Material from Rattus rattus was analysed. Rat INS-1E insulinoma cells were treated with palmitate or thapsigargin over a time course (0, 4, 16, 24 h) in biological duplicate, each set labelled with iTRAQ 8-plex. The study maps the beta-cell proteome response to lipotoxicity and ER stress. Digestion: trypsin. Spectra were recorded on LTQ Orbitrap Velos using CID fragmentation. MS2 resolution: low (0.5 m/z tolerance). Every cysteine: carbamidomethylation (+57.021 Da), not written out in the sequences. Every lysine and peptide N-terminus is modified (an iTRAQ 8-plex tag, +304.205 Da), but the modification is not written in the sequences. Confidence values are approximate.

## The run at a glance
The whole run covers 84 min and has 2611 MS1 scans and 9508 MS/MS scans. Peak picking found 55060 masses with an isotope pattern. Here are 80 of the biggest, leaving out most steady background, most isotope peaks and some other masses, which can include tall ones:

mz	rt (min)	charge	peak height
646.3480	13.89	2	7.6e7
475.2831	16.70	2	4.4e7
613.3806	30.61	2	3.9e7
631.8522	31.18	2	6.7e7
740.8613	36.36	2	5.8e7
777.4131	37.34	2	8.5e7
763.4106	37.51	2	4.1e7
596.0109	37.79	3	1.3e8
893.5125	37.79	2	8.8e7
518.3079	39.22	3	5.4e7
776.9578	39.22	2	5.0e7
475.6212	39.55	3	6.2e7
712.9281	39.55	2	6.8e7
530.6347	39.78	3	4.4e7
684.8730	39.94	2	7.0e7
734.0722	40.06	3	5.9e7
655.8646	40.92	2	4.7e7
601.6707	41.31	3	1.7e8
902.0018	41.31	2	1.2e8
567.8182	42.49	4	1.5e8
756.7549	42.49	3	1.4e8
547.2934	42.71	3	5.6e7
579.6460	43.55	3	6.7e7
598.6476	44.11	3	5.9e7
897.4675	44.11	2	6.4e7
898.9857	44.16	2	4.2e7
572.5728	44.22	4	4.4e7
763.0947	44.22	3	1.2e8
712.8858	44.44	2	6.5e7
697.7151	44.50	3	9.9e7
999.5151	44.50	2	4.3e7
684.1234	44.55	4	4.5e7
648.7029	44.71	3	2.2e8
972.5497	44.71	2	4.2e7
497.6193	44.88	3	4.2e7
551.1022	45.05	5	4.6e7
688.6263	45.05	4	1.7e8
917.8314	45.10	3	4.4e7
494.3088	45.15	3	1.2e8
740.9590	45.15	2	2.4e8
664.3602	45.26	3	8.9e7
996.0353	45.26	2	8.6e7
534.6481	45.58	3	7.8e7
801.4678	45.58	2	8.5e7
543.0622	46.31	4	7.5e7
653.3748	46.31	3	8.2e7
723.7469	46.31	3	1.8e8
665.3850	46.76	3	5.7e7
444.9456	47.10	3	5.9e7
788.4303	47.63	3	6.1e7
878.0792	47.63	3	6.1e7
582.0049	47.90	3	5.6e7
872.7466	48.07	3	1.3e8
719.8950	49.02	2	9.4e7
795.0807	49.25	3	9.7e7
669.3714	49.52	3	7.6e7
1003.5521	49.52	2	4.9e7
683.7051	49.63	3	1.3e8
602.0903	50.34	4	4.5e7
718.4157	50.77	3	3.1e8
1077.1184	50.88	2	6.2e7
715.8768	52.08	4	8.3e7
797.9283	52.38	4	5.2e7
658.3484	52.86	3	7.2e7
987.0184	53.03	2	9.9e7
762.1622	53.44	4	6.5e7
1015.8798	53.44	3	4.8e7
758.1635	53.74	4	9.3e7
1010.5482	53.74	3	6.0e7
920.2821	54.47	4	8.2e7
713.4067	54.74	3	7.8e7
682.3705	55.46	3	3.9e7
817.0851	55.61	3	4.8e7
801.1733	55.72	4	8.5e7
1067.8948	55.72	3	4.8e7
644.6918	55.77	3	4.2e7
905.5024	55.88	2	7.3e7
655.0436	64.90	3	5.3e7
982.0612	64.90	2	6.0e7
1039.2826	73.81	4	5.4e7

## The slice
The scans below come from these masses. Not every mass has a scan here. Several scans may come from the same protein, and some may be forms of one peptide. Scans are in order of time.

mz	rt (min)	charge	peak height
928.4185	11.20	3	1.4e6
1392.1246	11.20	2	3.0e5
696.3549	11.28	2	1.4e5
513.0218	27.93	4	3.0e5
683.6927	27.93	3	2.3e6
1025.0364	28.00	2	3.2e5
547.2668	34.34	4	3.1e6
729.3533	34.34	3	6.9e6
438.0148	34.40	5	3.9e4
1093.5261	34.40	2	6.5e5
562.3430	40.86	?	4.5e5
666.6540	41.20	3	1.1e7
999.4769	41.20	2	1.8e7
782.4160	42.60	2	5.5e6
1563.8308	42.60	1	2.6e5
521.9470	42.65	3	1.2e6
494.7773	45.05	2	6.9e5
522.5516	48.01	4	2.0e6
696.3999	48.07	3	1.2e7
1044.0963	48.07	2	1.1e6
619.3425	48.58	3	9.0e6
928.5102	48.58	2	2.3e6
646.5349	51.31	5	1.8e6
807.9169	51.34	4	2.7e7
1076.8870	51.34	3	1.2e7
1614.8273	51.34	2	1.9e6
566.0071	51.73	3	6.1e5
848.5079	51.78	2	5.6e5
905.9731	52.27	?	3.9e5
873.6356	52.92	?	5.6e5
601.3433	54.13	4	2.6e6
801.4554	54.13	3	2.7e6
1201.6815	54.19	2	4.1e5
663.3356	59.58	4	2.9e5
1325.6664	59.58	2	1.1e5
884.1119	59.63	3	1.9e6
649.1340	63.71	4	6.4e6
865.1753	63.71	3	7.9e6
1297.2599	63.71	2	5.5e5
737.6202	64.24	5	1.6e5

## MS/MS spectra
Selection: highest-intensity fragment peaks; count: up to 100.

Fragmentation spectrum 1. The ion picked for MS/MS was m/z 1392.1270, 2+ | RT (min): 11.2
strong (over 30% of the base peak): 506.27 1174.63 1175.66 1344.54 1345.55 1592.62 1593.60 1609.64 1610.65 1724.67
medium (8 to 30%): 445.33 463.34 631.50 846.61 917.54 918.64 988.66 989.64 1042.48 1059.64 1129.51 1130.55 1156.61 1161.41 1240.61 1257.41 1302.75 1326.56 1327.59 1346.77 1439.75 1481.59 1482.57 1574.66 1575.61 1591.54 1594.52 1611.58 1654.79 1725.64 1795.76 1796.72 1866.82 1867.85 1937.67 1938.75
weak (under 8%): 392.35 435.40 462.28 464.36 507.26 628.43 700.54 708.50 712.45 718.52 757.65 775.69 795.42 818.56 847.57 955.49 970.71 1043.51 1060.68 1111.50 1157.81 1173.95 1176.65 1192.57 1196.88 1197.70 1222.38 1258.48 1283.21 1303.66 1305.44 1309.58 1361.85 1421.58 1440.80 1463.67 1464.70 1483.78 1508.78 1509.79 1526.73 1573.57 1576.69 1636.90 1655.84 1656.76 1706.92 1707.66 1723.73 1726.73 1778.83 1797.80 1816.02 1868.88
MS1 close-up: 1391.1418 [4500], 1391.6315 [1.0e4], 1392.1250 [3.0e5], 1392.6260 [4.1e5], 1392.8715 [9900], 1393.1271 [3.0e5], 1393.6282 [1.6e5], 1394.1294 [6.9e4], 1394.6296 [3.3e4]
Interpreted peaks: 392.35 = b1 | 435.40 = a2 | 445.33 = b2-H2O | 463.34 = b2 | 464.36 = b2 isotope | 506.27 = y4 | 507.26 = y4 isotope | 631.50 = b4 | 700.54 = b5-H2O | 708.50 = y6 | 718.52 = b5 | 795.42 = y7 | 818.56 = a7 | 846.61 = b7 | 847.57 = b7 isotope | 917.54 = b8 | 918.64 = b8 isotope | 955.49 = y8 | 970.71 = b9-H2O | 988.66 = b9 | 989.64 = b9 isotope | 1042.48 = y9 | 1043.51 = y9 isotope | 1059.64 = b10 | 1060.68 = b10 isotope | 1111.50 = y10-H2O | 1129.51 = y10 | 1130.55 = y10 isotope | 1156.61 = b11-H2O | 1174.63 = b11 | 1175.66 = b11 isotope | 1240.61 = b23++ or y11-NH3 | 1257.41 = y11 | 1258.48 = y11 isotope | 1302.75 = b12 | 1303.66 = b12 isotope | 1326.56 = y12-H2O | 1327.59 = y12-NH3 | 1344.54 = y12 | 1345.55 = y12 isotope | 1439.75 = b13 | 1440.80 = b13 isotope | 1463.67 = y13-H2O | 1481.59 = y13 | 1482.57 = y13 isotope | 1508.78 = b14-H2O | 1526.73 = b14 | 1592.62 = y14-NH3 | 1593.60 = y14-NH3 isotope | 1609.64 = y14 | 1610.65 = y14 isotope | 1636.90 = b15-H2O | 1654.79 = b15 | 1655.84 = b15 isotope | 1707.66 = y15-NH3 | 1724.67 = y15 | 1725.64 = y15 isotope | 1795.76 = y16 | 1796.72 = y16 isotope | 1866.82 = y17 | 1867.85 = y17 isotope
Putative IDs:
1. SAPASGAAAADQHSQSSCSSDTTER (0.99)
From: YY1 associated factor 2 (Yaf2, D3ZII7, Rattus norvegicus)

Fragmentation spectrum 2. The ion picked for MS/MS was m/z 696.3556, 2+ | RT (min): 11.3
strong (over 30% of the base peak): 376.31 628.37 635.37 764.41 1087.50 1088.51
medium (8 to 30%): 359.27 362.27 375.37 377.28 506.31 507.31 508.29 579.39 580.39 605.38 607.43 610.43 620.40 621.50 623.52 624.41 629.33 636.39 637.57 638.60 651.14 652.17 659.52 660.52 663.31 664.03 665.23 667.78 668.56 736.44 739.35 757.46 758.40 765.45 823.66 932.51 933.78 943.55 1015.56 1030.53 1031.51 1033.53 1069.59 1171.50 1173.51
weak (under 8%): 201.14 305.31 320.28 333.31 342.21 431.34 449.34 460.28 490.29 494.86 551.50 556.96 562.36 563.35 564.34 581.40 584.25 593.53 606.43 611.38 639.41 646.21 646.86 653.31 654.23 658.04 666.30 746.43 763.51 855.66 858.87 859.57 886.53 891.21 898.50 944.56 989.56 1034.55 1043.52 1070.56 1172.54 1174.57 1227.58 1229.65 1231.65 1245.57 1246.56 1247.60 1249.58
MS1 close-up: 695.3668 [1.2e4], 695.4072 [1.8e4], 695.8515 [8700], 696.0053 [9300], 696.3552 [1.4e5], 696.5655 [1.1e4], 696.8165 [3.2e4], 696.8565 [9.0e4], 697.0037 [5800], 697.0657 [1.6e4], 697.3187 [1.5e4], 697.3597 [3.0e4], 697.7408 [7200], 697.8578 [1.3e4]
Interpreted peaks: 342.21 = y3-NH3 | 359.27 = y3 | 362.27 = b1 | 431.34 = b2-H2O | 449.34 = b2 | 460.28 = y4 | 506.31 = b3 | 607.43 = a4 | 628.37 = y6 | 629.33 = y6 isotope | 635.37 = b4 | 636.39 = b4 isotope | 736.44 = a5 | 746.43 = b5-H2O | 757.46 = y7 | 758.40 = y7 isotope | 764.41 = b5 | 765.45 = b5 isotope | 886.53 = y8 | 932.51 = b7 | 943.55 = y9 | 944.56 = y9 isotope | 1015.56 = b8-H2O | 1030.53 = y10 | 1031.51 = y10 isotope | 1033.53 = b8 | 1034.55 = b8 isotope
Putative IDs:
1. GSGEEPATPSR (0.99)
From: Ran GTPase-activating protein 1 (Rangap1, A0A0G2K5R3, Rattus norvegicus)

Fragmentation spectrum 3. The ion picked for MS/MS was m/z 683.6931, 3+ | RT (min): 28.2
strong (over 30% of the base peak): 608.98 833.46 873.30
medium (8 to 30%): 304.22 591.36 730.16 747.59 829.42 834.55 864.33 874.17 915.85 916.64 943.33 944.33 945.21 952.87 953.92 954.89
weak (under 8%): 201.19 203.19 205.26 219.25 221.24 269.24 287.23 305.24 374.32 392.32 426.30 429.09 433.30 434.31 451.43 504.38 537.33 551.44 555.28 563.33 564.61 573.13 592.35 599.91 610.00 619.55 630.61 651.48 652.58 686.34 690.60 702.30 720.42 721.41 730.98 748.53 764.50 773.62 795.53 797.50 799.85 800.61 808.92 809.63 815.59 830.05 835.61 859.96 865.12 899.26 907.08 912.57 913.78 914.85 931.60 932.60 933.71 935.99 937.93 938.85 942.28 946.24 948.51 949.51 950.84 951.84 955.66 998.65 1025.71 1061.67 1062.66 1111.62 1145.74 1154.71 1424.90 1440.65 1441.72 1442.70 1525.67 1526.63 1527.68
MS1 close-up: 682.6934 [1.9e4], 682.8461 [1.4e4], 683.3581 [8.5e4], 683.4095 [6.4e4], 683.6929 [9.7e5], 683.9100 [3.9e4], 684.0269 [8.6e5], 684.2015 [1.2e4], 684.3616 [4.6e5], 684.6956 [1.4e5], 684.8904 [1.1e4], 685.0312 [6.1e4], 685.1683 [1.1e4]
Interpreted peaks: 304.22 = y2 | 392.32 = b1 | 433.30 = y3 | 504.38 = y4 | 537.33 = b2-H2O | 555.28 = b2 | 591.36 = y5 | 592.35 = y5 isotope | 608.98 = b5++ | 651.48 = b3-H2O | 652.58 = b3-H2O isotope | 720.42 = y6 | 721.41 = y6 isotope | 730.16 = b7++ | 773.62 = b8++ | 829.42 = y11++ | 833.46 = y7 | 834.55 = y7 isotope | 873.30 = b10++ | 948.51 = y8 | 949.51 = y8 isotope
Putative IDs:
1. SYNKDLESAEER (0.99)
From: 26S proteasome non-ATPase regulatory subunit 3 (Psmd3, A6HIT6, Rattus norvegicus)

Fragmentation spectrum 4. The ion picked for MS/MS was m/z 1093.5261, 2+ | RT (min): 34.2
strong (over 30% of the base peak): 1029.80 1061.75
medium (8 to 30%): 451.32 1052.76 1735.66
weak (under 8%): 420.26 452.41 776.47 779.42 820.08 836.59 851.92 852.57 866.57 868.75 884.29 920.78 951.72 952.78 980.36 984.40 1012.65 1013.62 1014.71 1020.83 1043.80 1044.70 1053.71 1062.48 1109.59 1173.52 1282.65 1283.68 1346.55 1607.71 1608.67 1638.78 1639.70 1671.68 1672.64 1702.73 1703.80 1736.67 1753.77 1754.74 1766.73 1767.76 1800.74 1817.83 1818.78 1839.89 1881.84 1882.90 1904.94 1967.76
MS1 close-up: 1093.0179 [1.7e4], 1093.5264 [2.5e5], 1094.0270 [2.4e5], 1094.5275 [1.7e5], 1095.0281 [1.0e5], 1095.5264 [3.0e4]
Interpreted peaks: 420.26 = b1 | 451.32 = y1 | 452.41 = y1 isotope | 1013.62 = y6 | 1014.71 = y6 isotope | 1173.52 = b7 | 1735.66 = b12 | 1736.67 = b12 isotope | 1766.73 = y12 | 1767.76 = y12 isotope
Putative IDs:
1. DCM[Oxidation]LGM[Oxidation]EFSGRDK (0.90)
From: Fatty acid synthase (Fasn, P12785, Rattus norvegicus)

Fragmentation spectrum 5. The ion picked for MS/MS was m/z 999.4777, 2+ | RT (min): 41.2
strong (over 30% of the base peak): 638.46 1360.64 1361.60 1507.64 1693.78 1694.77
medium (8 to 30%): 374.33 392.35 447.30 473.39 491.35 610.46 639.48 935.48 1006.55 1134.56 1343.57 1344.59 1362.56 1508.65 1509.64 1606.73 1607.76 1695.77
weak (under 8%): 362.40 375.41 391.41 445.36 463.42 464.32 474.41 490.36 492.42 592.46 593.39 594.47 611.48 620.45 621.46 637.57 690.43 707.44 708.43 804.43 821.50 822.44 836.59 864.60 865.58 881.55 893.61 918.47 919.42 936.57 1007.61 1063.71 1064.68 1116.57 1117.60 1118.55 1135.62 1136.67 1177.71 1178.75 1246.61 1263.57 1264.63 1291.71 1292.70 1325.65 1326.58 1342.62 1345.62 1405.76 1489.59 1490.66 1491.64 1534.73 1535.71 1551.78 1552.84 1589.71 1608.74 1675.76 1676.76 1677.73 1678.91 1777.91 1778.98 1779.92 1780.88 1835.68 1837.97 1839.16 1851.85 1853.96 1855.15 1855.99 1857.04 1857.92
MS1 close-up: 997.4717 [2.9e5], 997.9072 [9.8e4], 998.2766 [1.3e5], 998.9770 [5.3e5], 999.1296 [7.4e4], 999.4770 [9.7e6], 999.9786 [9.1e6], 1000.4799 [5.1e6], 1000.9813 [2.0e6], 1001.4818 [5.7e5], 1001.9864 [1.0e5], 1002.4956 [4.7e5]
Interpreted peaks: 392.35 = b1 | 447.30 = y3-NH3 | 463.42 = a2 | 464.32 = y3 | 473.39 = b2-H2O | 474.41 = b2-H2O isotope | 491.35 = b2 | 492.42 = b2 isotope | 593.39 = y4 | 610.46 = a3 | 620.45 = b3-H2O | 621.46 = b3-H2O isotope | 638.46 = b3 | 639.48 = b3 isotope | 821.50 = y6 | 822.44 = y6 isotope | 864.60 = b5 | 865.58 = b5 isotope | 918.47 = y7-NH3 | 919.42 = y7-NH3 isotope | 935.48 = y7 | 936.57 = y7 isotope | 1006.55 = y8 | 1007.61 = y8 isotope | 1063.71 = b7 | 1064.68 = b7 isotope | 1116.57 = y9-H2O | 1117.60 = y9-NH3 | 1118.55 = y9-NH3 isotope | 1134.56 = y9 | 1135.62 = y9 isotope | 1177.71 = b8 | 1178.75 = b8 isotope | 1263.57 = y10 | 1264.63 = y10 isotope | 1291.71 = b9 | 1292.70 = b9 isotope | 1342.62 = y11-H2O | 1343.57 = y11-NH3 | 1344.59 = y11-NH3 isotope | 1360.64 = y11 | 1361.60 = y11 isotope | 1405.76 = b10 | 1490.66 = y12-NH3 | 1491.64 = y12-NH3 isotope | 1507.64 = y12 | 1508.65 = y12 isotope | 1534.73 = b11 | 1535.71 = b11 isotope | 1589.71 = y13-NH3 | 1606.73 = y13 | 1607.76 = y13 isotope
Putative IDs:
1. SVFPEQANNNEW[Dioxidation]AR (0.85)
From: 26S proteasome non-ATPase regulatory subunit 3 (Psmd3, A6HIT6, Rattus norvegicus)

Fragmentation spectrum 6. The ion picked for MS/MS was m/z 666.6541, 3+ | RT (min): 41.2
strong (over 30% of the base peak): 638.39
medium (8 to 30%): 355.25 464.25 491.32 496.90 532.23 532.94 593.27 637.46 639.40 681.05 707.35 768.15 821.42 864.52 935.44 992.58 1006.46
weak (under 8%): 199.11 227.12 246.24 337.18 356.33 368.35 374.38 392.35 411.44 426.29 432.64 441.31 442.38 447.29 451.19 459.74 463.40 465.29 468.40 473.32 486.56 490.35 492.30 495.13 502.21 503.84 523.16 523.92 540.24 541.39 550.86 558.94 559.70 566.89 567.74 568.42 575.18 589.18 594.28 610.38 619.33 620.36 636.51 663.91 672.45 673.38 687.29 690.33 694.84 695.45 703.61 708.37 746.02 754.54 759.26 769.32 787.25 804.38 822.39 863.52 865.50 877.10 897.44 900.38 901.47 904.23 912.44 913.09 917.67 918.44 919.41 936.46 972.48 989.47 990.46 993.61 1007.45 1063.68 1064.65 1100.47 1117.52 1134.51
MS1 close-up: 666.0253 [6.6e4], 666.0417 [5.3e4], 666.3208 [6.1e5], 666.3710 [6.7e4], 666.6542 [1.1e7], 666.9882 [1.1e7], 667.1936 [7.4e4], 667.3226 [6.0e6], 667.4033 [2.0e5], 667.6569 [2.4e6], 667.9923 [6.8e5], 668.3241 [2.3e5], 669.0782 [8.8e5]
Same neutral mass as scan 5, at another charge and at about the same time. Recurring here: that scan's b5, b7, y3, y4, y6, y7, y8 and y9.
Interpreted peaks: 246.24 = y2 | 392.35 = b1 | 464.25 = y3 | 465.29 = y3 isotope | 468.40 = y7++ | 473.32 = b2-H2O | 491.32 = b2 | 492.30 = b2 isotope | 496.90 = b6++ | 503.84 = y8++ | 532.23 = b7++ | 567.74 = y9++ | 593.27 = y4 | 594.28 = y4 isotope | 610.38 = a3 | 620.36 = b3-H2O | 637.46 = b9-H2O++ | 638.39 = b3 | 639.40 = b3 isotope | 681.05 = y11++ | 690.33 = y5-NH3 | 707.35 = y5 | 708.37 = y5 isotope | 754.54 = y12++ | 768.15 = b11++ | 821.42 = y6 | 822.39 = y6 isotope | 864.52 = b5 | 865.50 = b5 isotope | 912.44 = b13++ | 918.44 = y7-NH3 | 919.41 = y7-NH3 isotope | 935.44 = y7 | 936.46 = y7 isotope | 989.47 = y8-NH3 | 990.46 = y8-NH3 isotope | 992.58 = b6 | 993.61 = b6 isotope | 1006.46 = y8 | 1007.45 = y8 isotope | 1063.68 = b7 | 1064.65 = b7 isotope | 1117.52 = y9-NH3 | 1134.51 = y9
Putative IDs:
1. SVFPEQANNNEW[Dioxidation]AR (0.90)
From: 26S proteasome non-ATPase regulatory subunit 3 (Psmd3, A6HIT6, Rattus norvegicus)

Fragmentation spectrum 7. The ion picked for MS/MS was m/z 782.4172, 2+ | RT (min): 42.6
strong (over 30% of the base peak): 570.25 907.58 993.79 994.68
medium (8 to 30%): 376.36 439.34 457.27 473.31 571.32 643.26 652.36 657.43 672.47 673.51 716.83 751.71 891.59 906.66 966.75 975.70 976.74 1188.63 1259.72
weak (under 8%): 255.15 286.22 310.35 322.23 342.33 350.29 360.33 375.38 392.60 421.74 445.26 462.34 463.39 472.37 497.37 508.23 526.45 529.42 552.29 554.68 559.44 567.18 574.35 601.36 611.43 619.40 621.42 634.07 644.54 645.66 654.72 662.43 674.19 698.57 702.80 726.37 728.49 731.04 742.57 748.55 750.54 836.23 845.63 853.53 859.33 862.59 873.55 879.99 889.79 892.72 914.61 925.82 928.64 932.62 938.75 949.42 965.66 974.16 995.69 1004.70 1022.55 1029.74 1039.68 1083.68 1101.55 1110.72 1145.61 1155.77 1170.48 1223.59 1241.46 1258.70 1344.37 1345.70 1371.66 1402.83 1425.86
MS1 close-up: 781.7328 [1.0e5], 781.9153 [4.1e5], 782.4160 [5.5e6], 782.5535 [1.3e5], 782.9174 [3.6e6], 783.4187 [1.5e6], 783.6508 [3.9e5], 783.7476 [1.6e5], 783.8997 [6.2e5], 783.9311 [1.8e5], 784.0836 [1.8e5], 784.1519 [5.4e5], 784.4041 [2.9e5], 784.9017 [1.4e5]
Interpreted peaks: 376.36 = b1 | 445.26 = b2-H2O | 463.39 = b2 | 473.31 = y4 | 552.29 = y5-H2O | 570.25 = y5 | 571.32 = y5 isotope | 652.36 = b10++ | 657.43 = y6 | 673.51 = b4 | 742.57 = a5 | 873.55 = y8-H2O | 891.59 = y8 | 892.72 = y8 isotope | 907.58 = b6 | 976.74 = b7-H2O | 994.68 = b7 | 995.69 = b7 isotope | 1004.70 = y9 | 1101.55 = y10 | 1188.63 = y11
Putative IDs:
1. ASPLPHSPPDEL (0.99)
From: Protein canopy homolog 3 (Cnpy3, G3V828, Rattus norvegicus)

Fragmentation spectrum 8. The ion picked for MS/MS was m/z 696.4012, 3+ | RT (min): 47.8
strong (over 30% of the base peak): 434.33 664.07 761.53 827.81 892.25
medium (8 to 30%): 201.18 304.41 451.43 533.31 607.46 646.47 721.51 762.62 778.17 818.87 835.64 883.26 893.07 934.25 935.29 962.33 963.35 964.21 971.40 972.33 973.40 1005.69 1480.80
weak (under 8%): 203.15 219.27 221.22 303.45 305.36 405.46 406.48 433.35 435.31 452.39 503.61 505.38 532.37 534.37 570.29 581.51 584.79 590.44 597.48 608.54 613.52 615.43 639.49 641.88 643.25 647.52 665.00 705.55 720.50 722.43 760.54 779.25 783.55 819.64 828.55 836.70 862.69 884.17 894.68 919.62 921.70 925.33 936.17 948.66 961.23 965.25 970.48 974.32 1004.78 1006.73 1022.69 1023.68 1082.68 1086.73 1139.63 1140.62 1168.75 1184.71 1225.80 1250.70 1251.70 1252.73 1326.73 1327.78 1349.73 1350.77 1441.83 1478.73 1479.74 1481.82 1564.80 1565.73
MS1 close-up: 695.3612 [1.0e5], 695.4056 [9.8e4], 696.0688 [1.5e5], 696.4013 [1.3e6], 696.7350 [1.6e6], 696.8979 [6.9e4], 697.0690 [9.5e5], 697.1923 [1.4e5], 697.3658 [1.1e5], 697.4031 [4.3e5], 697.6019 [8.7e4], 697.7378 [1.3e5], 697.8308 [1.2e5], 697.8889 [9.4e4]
Interpreted peaks: 304.41 = y2++ | 433.35 = y1-H2O | 434.33 = b1 | 435.31 = b1 isotope | 451.43 = y1 | 452.39 = y1 isotope | 505.38 = a2 | 533.31 = b2 | 534.37 = b2 isotope | 590.44 = y2-NH3 | 607.46 = y2 | 608.54 = y2 isotope | 613.52 = y8++ | 646.47 = b3 | 647.52 = b3 isotope | 664.07 = y9++ | 721.51 = y10++ | 761.53 = b4 | 762.62 = b4 isotope | 778.17 = y11++ | 818.87 = b12++ or y12-H2O++ | 827.81 = y12++ | 835.64 = y4 | 836.70 = y4 isotope | 919.62 = b6 | 948.66 = y5 | 1005.69 = y6 | 1006.73 = y6 isotope | 1082.68 = b7 | 1139.63 = b8 | 1140.62 = b8 isotope | 1168.75 = y7 | 1225.80 = y8 | 1326.73 = y9 | 1327.78 = y9 isotope | 1441.83 = y10 | 1480.80 = b11 | 1481.82 = b11 isotope
Putative IDs:
1. EVIDTGYGILDRK (0.99)
From: Protein canopy homolog 3 (Cnpy3, G3V828, Rattus norvegicus)

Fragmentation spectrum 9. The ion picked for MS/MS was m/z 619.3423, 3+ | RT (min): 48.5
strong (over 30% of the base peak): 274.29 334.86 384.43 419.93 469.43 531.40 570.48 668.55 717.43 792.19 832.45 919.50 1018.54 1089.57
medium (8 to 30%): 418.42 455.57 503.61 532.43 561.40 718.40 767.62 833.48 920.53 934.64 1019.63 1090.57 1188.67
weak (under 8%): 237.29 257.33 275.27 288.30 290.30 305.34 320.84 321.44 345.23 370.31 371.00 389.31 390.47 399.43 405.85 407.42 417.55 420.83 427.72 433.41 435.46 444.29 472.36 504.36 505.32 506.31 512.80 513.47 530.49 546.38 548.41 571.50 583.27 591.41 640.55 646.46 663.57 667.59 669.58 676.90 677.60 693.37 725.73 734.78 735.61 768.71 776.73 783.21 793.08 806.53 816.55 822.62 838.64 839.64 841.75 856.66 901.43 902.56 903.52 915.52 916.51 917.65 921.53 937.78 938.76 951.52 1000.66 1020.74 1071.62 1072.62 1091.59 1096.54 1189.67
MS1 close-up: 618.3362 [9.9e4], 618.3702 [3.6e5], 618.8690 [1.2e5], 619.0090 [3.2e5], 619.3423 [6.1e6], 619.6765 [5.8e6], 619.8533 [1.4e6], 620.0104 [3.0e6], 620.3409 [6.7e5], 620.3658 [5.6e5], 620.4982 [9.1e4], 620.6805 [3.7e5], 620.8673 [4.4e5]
Interpreted peaks: 274.29 = y2 | 334.86 = b3++ | 384.43 = b4++ | 389.31 = y3 | 418.42 = b1 | 419.93 = b5++ | 469.43 = b6++ | 504.36 = y4 | 505.32 = y4 isotope | 531.40 = b2 | 532.43 = b2 isotope | 561.40 = b8-H2O++ | 570.48 = b8++ | 640.55 = a3 | 663.57 = y12++ | 668.55 = b3 | 669.58 = b3 isotope | 717.43 = y6 | 718.40 = y6 isotope | 767.62 = b4 | 768.71 = b4 isotope | 792.19 = b12++ | 832.45 = y7 | 833.48 = y7 isotope | 838.64 = b5 | 839.64 = b5 isotope | 901.43 = y8-H2O | 919.50 = y8 | 920.53 = y8 isotope | 937.78 = b6 | 938.76 = b6 isotope | 1018.54 = y9 | 1019.63 = y9 isotope | 1071.62 = y10-H2O | 1072.62 = y10-H2O isotope | 1089.57 = y10 | 1090.57 = y10 isotope | 1188.67 = y11 | 1189.67 = y11 isotope
Putative IDs:
1. LLHVAVSDVNDDVR (0.99)
From: 26S proteasome non-ATPase regulatory subunit 1 (Psmd1, O88761, Rattus norvegicus)

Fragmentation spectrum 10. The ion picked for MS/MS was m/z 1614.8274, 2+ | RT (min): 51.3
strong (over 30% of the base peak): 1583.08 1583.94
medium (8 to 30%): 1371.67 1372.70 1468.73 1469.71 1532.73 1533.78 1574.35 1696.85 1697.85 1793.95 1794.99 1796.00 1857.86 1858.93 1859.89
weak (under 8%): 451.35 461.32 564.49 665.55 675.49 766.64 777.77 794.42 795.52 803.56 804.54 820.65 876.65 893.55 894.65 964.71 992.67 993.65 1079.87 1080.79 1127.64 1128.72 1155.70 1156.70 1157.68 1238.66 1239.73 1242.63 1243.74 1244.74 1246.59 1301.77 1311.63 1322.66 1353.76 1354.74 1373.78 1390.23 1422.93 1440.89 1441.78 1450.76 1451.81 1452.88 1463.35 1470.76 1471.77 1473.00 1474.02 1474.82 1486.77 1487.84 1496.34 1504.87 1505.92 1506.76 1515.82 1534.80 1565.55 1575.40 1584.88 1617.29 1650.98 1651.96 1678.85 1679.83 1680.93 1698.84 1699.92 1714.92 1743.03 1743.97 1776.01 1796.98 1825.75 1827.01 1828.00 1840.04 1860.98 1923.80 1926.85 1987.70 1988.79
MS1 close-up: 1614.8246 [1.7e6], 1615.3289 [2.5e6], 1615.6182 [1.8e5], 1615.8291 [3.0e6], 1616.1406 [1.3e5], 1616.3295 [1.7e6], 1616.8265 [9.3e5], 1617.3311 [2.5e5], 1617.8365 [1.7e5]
Interpreted peaks: 451.35 = y1 | 461.32 = b1 | 675.49 = y3-NH3 | 794.42 = b4 | 795.52 = b4 isotope | 803.56 = y4-NH3 | 804.54 = y4-NH3 isotope | 893.55 = b5 | 894.65 = b5 isotope | 992.67 = b6 | 993.65 = b6 isotope | 1127.64 = a7 | 1155.70 = b7 | 1156.70 = b7 isotope | 1242.63 = y7 | 1243.74 = y7 isotope | 1353.76 = y8-H2O | 1371.67 = y8 | 1372.70 = y8 isotope | 1468.73 = y9-H2O | 1486.77 = y9 | 1487.84 = y9 isotope | 1532.73 = b10 | 1533.78 = b10 isotope | 1678.85 = y11-H2O | 1696.85 = y11 | 1697.85 = y11 isotope | 1714.92 = a12 | 1743.03 = b12 | 1743.97 = b12 isotope | 1840.04 = b13-H2O | 1857.86 = b13 | 1858.93 = b13 isotope
Putative IDs:
1. RGFEVVYM[Oxidation]TEPIDEYCVQQLK (0.99)
From: Heat shock protein HSP 90-beta (Hsp90ab1, P34058, Rattus norvegicus)

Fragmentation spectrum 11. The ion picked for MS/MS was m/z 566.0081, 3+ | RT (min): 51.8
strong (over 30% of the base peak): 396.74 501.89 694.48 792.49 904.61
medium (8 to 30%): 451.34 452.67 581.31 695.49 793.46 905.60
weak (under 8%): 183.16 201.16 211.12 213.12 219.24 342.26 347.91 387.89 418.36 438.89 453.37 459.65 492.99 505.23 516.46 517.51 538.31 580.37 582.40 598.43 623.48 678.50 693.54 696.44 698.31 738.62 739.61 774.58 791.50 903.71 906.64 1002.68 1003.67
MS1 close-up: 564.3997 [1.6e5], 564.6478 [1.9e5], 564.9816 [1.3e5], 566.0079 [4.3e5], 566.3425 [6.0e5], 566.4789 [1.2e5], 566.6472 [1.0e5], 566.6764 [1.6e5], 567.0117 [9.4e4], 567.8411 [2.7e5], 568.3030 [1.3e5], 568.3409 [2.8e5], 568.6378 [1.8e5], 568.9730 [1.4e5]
Interpreted peaks: 347.91 = b3++ | 396.74 = y4++ | 418.36 = b1 | 451.34 = y1 | 452.67 = b5++ | 580.37 = y2 | 581.31 = b2 | 582.40 = b2 isotope | 623.48 = b8++ | 694.48 = b3 | 791.50 = b4 | 792.49 = y4 | 793.46 = y4 isotope | 904.61 = b5 | 1002.68 = y6 | 1003.67 = y6 isotope
Putative IDs:
1. IYIPLPDEK (0.99)
From: Transitional endoplasmic reticulum ATPase (Vcp, P46462, Rattus norvegicus)

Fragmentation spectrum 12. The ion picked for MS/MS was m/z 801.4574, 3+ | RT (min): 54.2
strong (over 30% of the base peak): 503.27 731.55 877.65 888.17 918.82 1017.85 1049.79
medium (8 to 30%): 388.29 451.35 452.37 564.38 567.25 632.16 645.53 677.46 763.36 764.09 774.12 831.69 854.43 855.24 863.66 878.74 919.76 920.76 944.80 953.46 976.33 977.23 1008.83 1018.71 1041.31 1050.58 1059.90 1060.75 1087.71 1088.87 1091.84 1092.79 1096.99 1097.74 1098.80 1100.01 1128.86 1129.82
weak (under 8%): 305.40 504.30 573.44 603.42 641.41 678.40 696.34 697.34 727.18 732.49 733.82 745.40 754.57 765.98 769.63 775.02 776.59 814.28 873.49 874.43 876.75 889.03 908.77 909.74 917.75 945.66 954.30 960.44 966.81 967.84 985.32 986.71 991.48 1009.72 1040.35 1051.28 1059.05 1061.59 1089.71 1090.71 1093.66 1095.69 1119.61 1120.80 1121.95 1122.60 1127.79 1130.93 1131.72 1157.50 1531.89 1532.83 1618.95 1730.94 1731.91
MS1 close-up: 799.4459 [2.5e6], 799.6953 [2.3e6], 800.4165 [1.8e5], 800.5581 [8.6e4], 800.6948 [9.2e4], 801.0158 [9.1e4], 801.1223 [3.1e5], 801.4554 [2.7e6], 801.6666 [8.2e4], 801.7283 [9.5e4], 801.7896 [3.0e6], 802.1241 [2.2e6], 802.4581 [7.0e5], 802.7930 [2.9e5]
Interpreted peaks: 451.35 = y1 | 564.38 = y2 | 567.25 = b2 | 603.42 = y8++ | 696.34 = b3 | 697.34 = b3 isotope | 763.36 = b10++ | 776.59 = y4 | 854.43 = b12-H2O++ or y12++ | 863.66 = b12++ | 877.65 = y5 | 878.74 = y5 isotope | 918.82 = y13++ | 976.33 = y14++ | 1049.79 = y7
Putative IDs:
1. M[Oxidation]DELQLFRGDTVLLK (0.99)
From: Transitional endoplasmic reticulum ATPase (Vcp, P46462, Rattus norvegicus)

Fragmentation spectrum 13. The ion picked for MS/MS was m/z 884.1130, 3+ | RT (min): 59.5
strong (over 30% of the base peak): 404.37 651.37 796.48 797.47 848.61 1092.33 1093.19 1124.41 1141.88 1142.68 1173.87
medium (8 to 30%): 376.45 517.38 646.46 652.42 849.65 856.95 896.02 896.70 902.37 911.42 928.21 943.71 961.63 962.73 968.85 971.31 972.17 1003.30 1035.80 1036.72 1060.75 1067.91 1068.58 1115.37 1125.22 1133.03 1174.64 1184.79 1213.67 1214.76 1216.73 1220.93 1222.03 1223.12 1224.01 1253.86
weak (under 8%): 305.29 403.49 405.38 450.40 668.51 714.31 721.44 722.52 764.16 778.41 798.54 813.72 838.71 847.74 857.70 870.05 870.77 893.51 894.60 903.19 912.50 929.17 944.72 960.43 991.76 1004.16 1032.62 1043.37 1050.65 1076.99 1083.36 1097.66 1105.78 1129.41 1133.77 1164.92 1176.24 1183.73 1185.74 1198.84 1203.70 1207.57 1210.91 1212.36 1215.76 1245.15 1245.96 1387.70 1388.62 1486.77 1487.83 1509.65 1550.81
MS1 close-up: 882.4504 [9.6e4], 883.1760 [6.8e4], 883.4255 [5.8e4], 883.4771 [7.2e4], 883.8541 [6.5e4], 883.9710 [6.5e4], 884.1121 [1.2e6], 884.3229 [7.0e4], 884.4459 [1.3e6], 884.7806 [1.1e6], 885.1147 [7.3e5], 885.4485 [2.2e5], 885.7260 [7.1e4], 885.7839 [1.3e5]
Interpreted peaks: 305.29 = y2-NH3 | 376.45 = a1 | 404.37 = b1 | 405.38 = b1 isotope | 450.40 = y4 | 517.38 = b2 | 646.46 = b3 | 651.37 = y5-NH3 | 652.42 = y5-NH3 isotope | 668.51 = y5 | 721.44 = y6-H2O | 778.41 = y7-H2O | 796.48 = y7 | 797.47 = y7 isotope | 848.61 = b5 | 849.65 = b5 isotope | 870.77 = b12++ | 902.37 = y15++ | 911.42 = y8 | 912.50 = y8 isotope | 928.21 = b13++ | 943.71 = b6-H2O | 961.63 = b6 | 962.73 = b6 isotope | 1003.30 = y17++ | 1050.65 = y9-NH3 | 1060.75 = b7 | 1067.91 = y18++ | 1092.33 = b16-H2O++ | 1124.41 = y19++ | 1213.67 = y10-NH3 | 1214.76 = y10-NH3 isotope
Putative IDs:
1. VLESDLVM[Oxidation]NVYRDGAW[Dioxidation]GAFR (0.90)
From: Fatty acid synthase (Fasn, P12785, Rattus norvegicus)

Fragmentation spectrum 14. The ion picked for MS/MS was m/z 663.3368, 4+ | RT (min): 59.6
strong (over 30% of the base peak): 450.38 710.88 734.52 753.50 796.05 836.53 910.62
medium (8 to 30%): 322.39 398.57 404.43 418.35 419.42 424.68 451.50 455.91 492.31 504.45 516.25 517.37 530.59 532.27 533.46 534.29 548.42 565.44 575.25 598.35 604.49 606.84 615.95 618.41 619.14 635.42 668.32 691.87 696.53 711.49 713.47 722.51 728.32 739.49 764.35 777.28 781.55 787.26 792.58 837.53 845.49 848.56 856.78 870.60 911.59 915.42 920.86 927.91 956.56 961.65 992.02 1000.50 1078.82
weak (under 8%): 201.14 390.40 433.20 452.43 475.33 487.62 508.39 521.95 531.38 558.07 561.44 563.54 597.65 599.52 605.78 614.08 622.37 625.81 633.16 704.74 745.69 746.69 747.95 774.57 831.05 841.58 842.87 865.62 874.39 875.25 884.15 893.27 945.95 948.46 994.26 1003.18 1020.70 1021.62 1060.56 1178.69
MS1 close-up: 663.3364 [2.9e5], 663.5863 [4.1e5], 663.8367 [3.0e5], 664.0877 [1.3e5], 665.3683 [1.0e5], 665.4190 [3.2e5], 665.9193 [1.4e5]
The same neutral mass as scan 13, in a different charge state and at about the same time. Recurring here: that scan's b2, b5, b6, b7, b12++, y4, y5 and y17++.
Interpreted peaks: 322.39 = y2 | 404.43 = b1 | 450.38 = y4 | 451.50 = y4 isotope | 517.37 = b2 | 615.95 = y10++ | 618.41 = a3 | 668.32 = y5 | 710.88 = b10++ | 739.49 = y6 | 792.58 = b11++ | 796.05 = y13++ | 836.53 = y14-H2O++ | 845.49 = y14++ | 848.56 = b5 | 870.60 = b12++ | 956.56 = b14++ | 961.65 = b6 | 992.02 = b15++ | 1003.18 = y17++ | 1060.56 = b7
Putative IDs:
1. VLESDLVM[Oxidation]NVYRDGAW[Dioxidation]GAFR (0.90)
From: Fatty acid synthase (Fasn, P12785, Rattus norvegicus)

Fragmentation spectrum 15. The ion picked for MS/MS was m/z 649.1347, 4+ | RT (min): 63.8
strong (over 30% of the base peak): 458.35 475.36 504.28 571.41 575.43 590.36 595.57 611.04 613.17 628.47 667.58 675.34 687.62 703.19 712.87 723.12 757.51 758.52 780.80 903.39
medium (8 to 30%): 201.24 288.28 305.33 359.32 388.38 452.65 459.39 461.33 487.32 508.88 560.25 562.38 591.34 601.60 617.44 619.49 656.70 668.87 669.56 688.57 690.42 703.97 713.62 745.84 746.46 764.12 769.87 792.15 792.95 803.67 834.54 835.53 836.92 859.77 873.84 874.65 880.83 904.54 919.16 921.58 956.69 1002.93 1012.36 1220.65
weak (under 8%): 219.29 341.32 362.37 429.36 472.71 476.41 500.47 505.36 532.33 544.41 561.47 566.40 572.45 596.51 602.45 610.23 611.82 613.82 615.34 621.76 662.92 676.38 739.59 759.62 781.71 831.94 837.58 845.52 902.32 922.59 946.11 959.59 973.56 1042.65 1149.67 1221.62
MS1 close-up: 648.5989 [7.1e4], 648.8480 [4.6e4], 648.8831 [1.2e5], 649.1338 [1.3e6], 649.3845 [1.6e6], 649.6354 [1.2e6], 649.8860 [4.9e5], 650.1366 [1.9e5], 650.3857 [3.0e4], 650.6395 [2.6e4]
Interpreted peaks: 288.28 = y2 | 341.32 = y3-H2O | 359.32 = y3 | 362.37 = b1 | 458.35 = y4 | 459.39 = y4 isotope | 475.36 = b2 | 476.41 = b2 isotope | 562.38 = a3 | 571.41 = y5 | 590.36 = b3 | 591.34 = b3 isotope | 595.57 = y8++ | 611.04 = b9++ | 628.47 = y6 | 667.58 = b10++ | 668.87 = y16+++ | 687.62 = y10++ | 703.19 = b11++ | 723.12 = y11++ | 739.59 = y7-H2O | 757.51 = y7 | 758.52 = y7 isotope | 780.80 = y12++ | 834.54 = b5 | 835.53 = b5 isotope | 836.92 = y13++ | 880.83 = y14++ | 919.16 = b12++ | 921.58 = b6 | 922.59 = b6 isotope | 1002.93 = y16++ | 1012.36 = b14++ | 1149.67 = b8 | 1220.65 = b9 | 1221.62 = b9 isotope
Putative IDs:
1. GIDPFSLDALAKEGIVALR (0.99)
From: T-complex protein 1 subunit zeta (Cct6a, F7ELS2, Rattus norvegicus)

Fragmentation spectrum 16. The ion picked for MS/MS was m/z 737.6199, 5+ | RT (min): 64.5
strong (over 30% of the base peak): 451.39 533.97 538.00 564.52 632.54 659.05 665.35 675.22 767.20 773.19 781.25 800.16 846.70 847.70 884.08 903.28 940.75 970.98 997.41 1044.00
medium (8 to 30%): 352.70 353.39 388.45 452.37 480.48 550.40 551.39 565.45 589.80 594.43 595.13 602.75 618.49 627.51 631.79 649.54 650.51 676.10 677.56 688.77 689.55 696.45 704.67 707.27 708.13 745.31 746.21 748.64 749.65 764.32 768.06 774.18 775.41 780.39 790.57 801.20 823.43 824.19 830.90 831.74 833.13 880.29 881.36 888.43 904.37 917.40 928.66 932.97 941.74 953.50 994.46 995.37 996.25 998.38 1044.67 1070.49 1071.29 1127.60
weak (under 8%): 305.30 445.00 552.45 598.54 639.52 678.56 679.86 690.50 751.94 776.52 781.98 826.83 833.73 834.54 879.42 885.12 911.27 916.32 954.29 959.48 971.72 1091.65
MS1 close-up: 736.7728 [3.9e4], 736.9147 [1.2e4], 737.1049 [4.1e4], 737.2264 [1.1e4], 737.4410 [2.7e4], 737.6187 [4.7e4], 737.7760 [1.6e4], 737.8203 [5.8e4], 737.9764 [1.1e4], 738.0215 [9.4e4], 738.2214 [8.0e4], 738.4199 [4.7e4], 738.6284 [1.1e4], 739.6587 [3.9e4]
Interpreted peaks: 388.45 = y4++ | 445.00 = y5++ | 480.48 = y6++ | 538.00 = y7++ | 659.05 = y9++ | 773.19 = y11++ | 781.25 = b4 | 800.16 = b9++ | 846.70 = y12++ | 884.08 = b11++ | 888.43 = y5 | 903.28 = y13++ | 940.75 = b12++ | 997.41 = b13++ | 1044.00 = y16++
Putative IDs:
1. AFEEAEKNAPAIIFIDELDAIAPKR (0.99)
From: Transitional endoplasmic reticulum ATPase (Vcp, P46462, Rattus norvegicus)

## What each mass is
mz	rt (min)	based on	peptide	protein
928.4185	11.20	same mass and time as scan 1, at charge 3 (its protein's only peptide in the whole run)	SAPASGAAAADQHSQSSCSSDTTER	Yaf2 (rests on one peptide)
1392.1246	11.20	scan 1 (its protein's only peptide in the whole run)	SAPASGAAAADQHSQSSCSSDTTER	Yaf2 (rests on one peptide)
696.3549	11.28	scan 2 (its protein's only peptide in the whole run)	GSGEEPATPSR	Rangap1 (rests on one peptide)
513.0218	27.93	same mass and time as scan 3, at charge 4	SYNKDLESAEER	Psmd3
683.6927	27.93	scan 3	SYNKDLESAEER	Psmd3
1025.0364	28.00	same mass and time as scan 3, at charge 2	SYNKDLESAEER	Psmd3
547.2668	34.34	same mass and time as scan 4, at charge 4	DCM[Oxidation]LGM[Oxidation]EFSGRDK	Fasn
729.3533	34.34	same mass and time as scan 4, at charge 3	DCM[Oxidation]LGM[Oxidation]EFSGRDK	Fasn
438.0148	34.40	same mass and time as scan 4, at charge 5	DCM[Oxidation]LGM[Oxidation]EFSGRDK	Fasn
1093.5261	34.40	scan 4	DCM[Oxidation]LGM[Oxidation]EFSGRDK	Fasn
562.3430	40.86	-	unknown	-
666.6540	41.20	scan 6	SVFPEQANNNEW[Dioxidation]AR	Psmd3
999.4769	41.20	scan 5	SVFPEQANNNEW[Dioxidation]AR	Psmd3
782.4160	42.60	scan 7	ASPLPHSPPDEL	Cnpy3
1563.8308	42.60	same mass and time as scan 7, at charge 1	ASPLPHSPPDEL	Cnpy3
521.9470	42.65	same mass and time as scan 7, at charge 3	ASPLPHSPPDEL	Cnpy3
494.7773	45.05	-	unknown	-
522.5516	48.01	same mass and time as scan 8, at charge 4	EVIDTGYGILDRK	Cnpy3
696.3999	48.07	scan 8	EVIDTGYGILDRK	Cnpy3
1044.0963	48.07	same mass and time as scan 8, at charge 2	EVIDTGYGILDRK	Cnpy3
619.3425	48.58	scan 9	LLHVAVSDVNDDVR	Psmd1
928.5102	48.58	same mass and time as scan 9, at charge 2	LLHVAVSDVNDDVR	Psmd1
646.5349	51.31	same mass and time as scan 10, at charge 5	RGFEVVYM[Oxidation]TEPIDEYCVQQLK	Hsp90ab1
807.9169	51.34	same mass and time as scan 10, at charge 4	RGFEVVYM[Oxidation]TEPIDEYCVQQLK	Hsp90ab1
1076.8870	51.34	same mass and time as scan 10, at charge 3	RGFEVVYM[Oxidation]TEPIDEYCVQQLK	Hsp90ab1
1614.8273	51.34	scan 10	RGFEVVYM[Oxidation]TEPIDEYCVQQLK	Hsp90ab1
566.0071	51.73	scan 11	IYIPLPDEK	Vcp
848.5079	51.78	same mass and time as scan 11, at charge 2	IYIPLPDEK	Vcp
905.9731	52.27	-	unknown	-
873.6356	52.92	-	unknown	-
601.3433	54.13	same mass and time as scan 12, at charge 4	M[Oxidation]DELQLFRGDTVLLK	Vcp
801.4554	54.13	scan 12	M[Oxidation]DELQLFRGDTVLLK	Vcp
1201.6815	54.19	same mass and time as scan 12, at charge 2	M[Oxidation]DELQLFRGDTVLLK	Vcp
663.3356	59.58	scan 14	VLESDLVM[Oxidation]NVYRDGAW[Dioxidation]GAFR	Fasn
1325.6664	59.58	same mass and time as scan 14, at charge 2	VLESDLVM[Oxidation]NVYRDGAW[Dioxidation]GAFR	Fasn
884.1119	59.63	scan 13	VLESDLVM[Oxidation]NVYRDGAW[Dioxidation]GAFR	Fasn
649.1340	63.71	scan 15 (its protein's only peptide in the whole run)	GIDPFSLDALAKEGIVALR	Cct6a (rests on one peptide)
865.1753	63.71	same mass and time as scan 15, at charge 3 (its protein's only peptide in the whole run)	GIDPFSLDALAKEGIVALR	Cct6a (rests on one peptide)
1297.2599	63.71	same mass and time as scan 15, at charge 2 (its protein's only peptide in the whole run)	GIDPFSLDALAKEGIVALR	Cct6a (rests on one peptide)
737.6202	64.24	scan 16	AFEEAEKNAPAIIFIDELDAIAPKR	Vcp

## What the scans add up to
- Scans 3, 5 and 6: 2 peptides of 26S proteasome non-ATPase regulatory subunit 3 (Psmd3, A6HIT6, Rattus norvegicus). These scans cover residues 270-283 and 496-507 of its 530 residues.
- Scans 4, 13 and 14: 2 peptides of Fatty acid synthase (Fasn, P12785, Rattus norvegicus). These scans cover residues 1489-1508 and 1590-1602 of its 2505 residues.
- Scans 7 and 8: 2 peptides of Protein canopy homolog 3 (Cnpy3, G3V828, Rattus norvegicus). These scans cover residues 155-167 and 350-361 of its 361 residues.
- Scans 11, 12 and 16: 3 peptides of Transitional endoplasmic reticulum ATPase (Vcp, P46462, Rattus norvegicus). These scans cover residues 46-60, 289-313 and 643-651 of its 806 residues.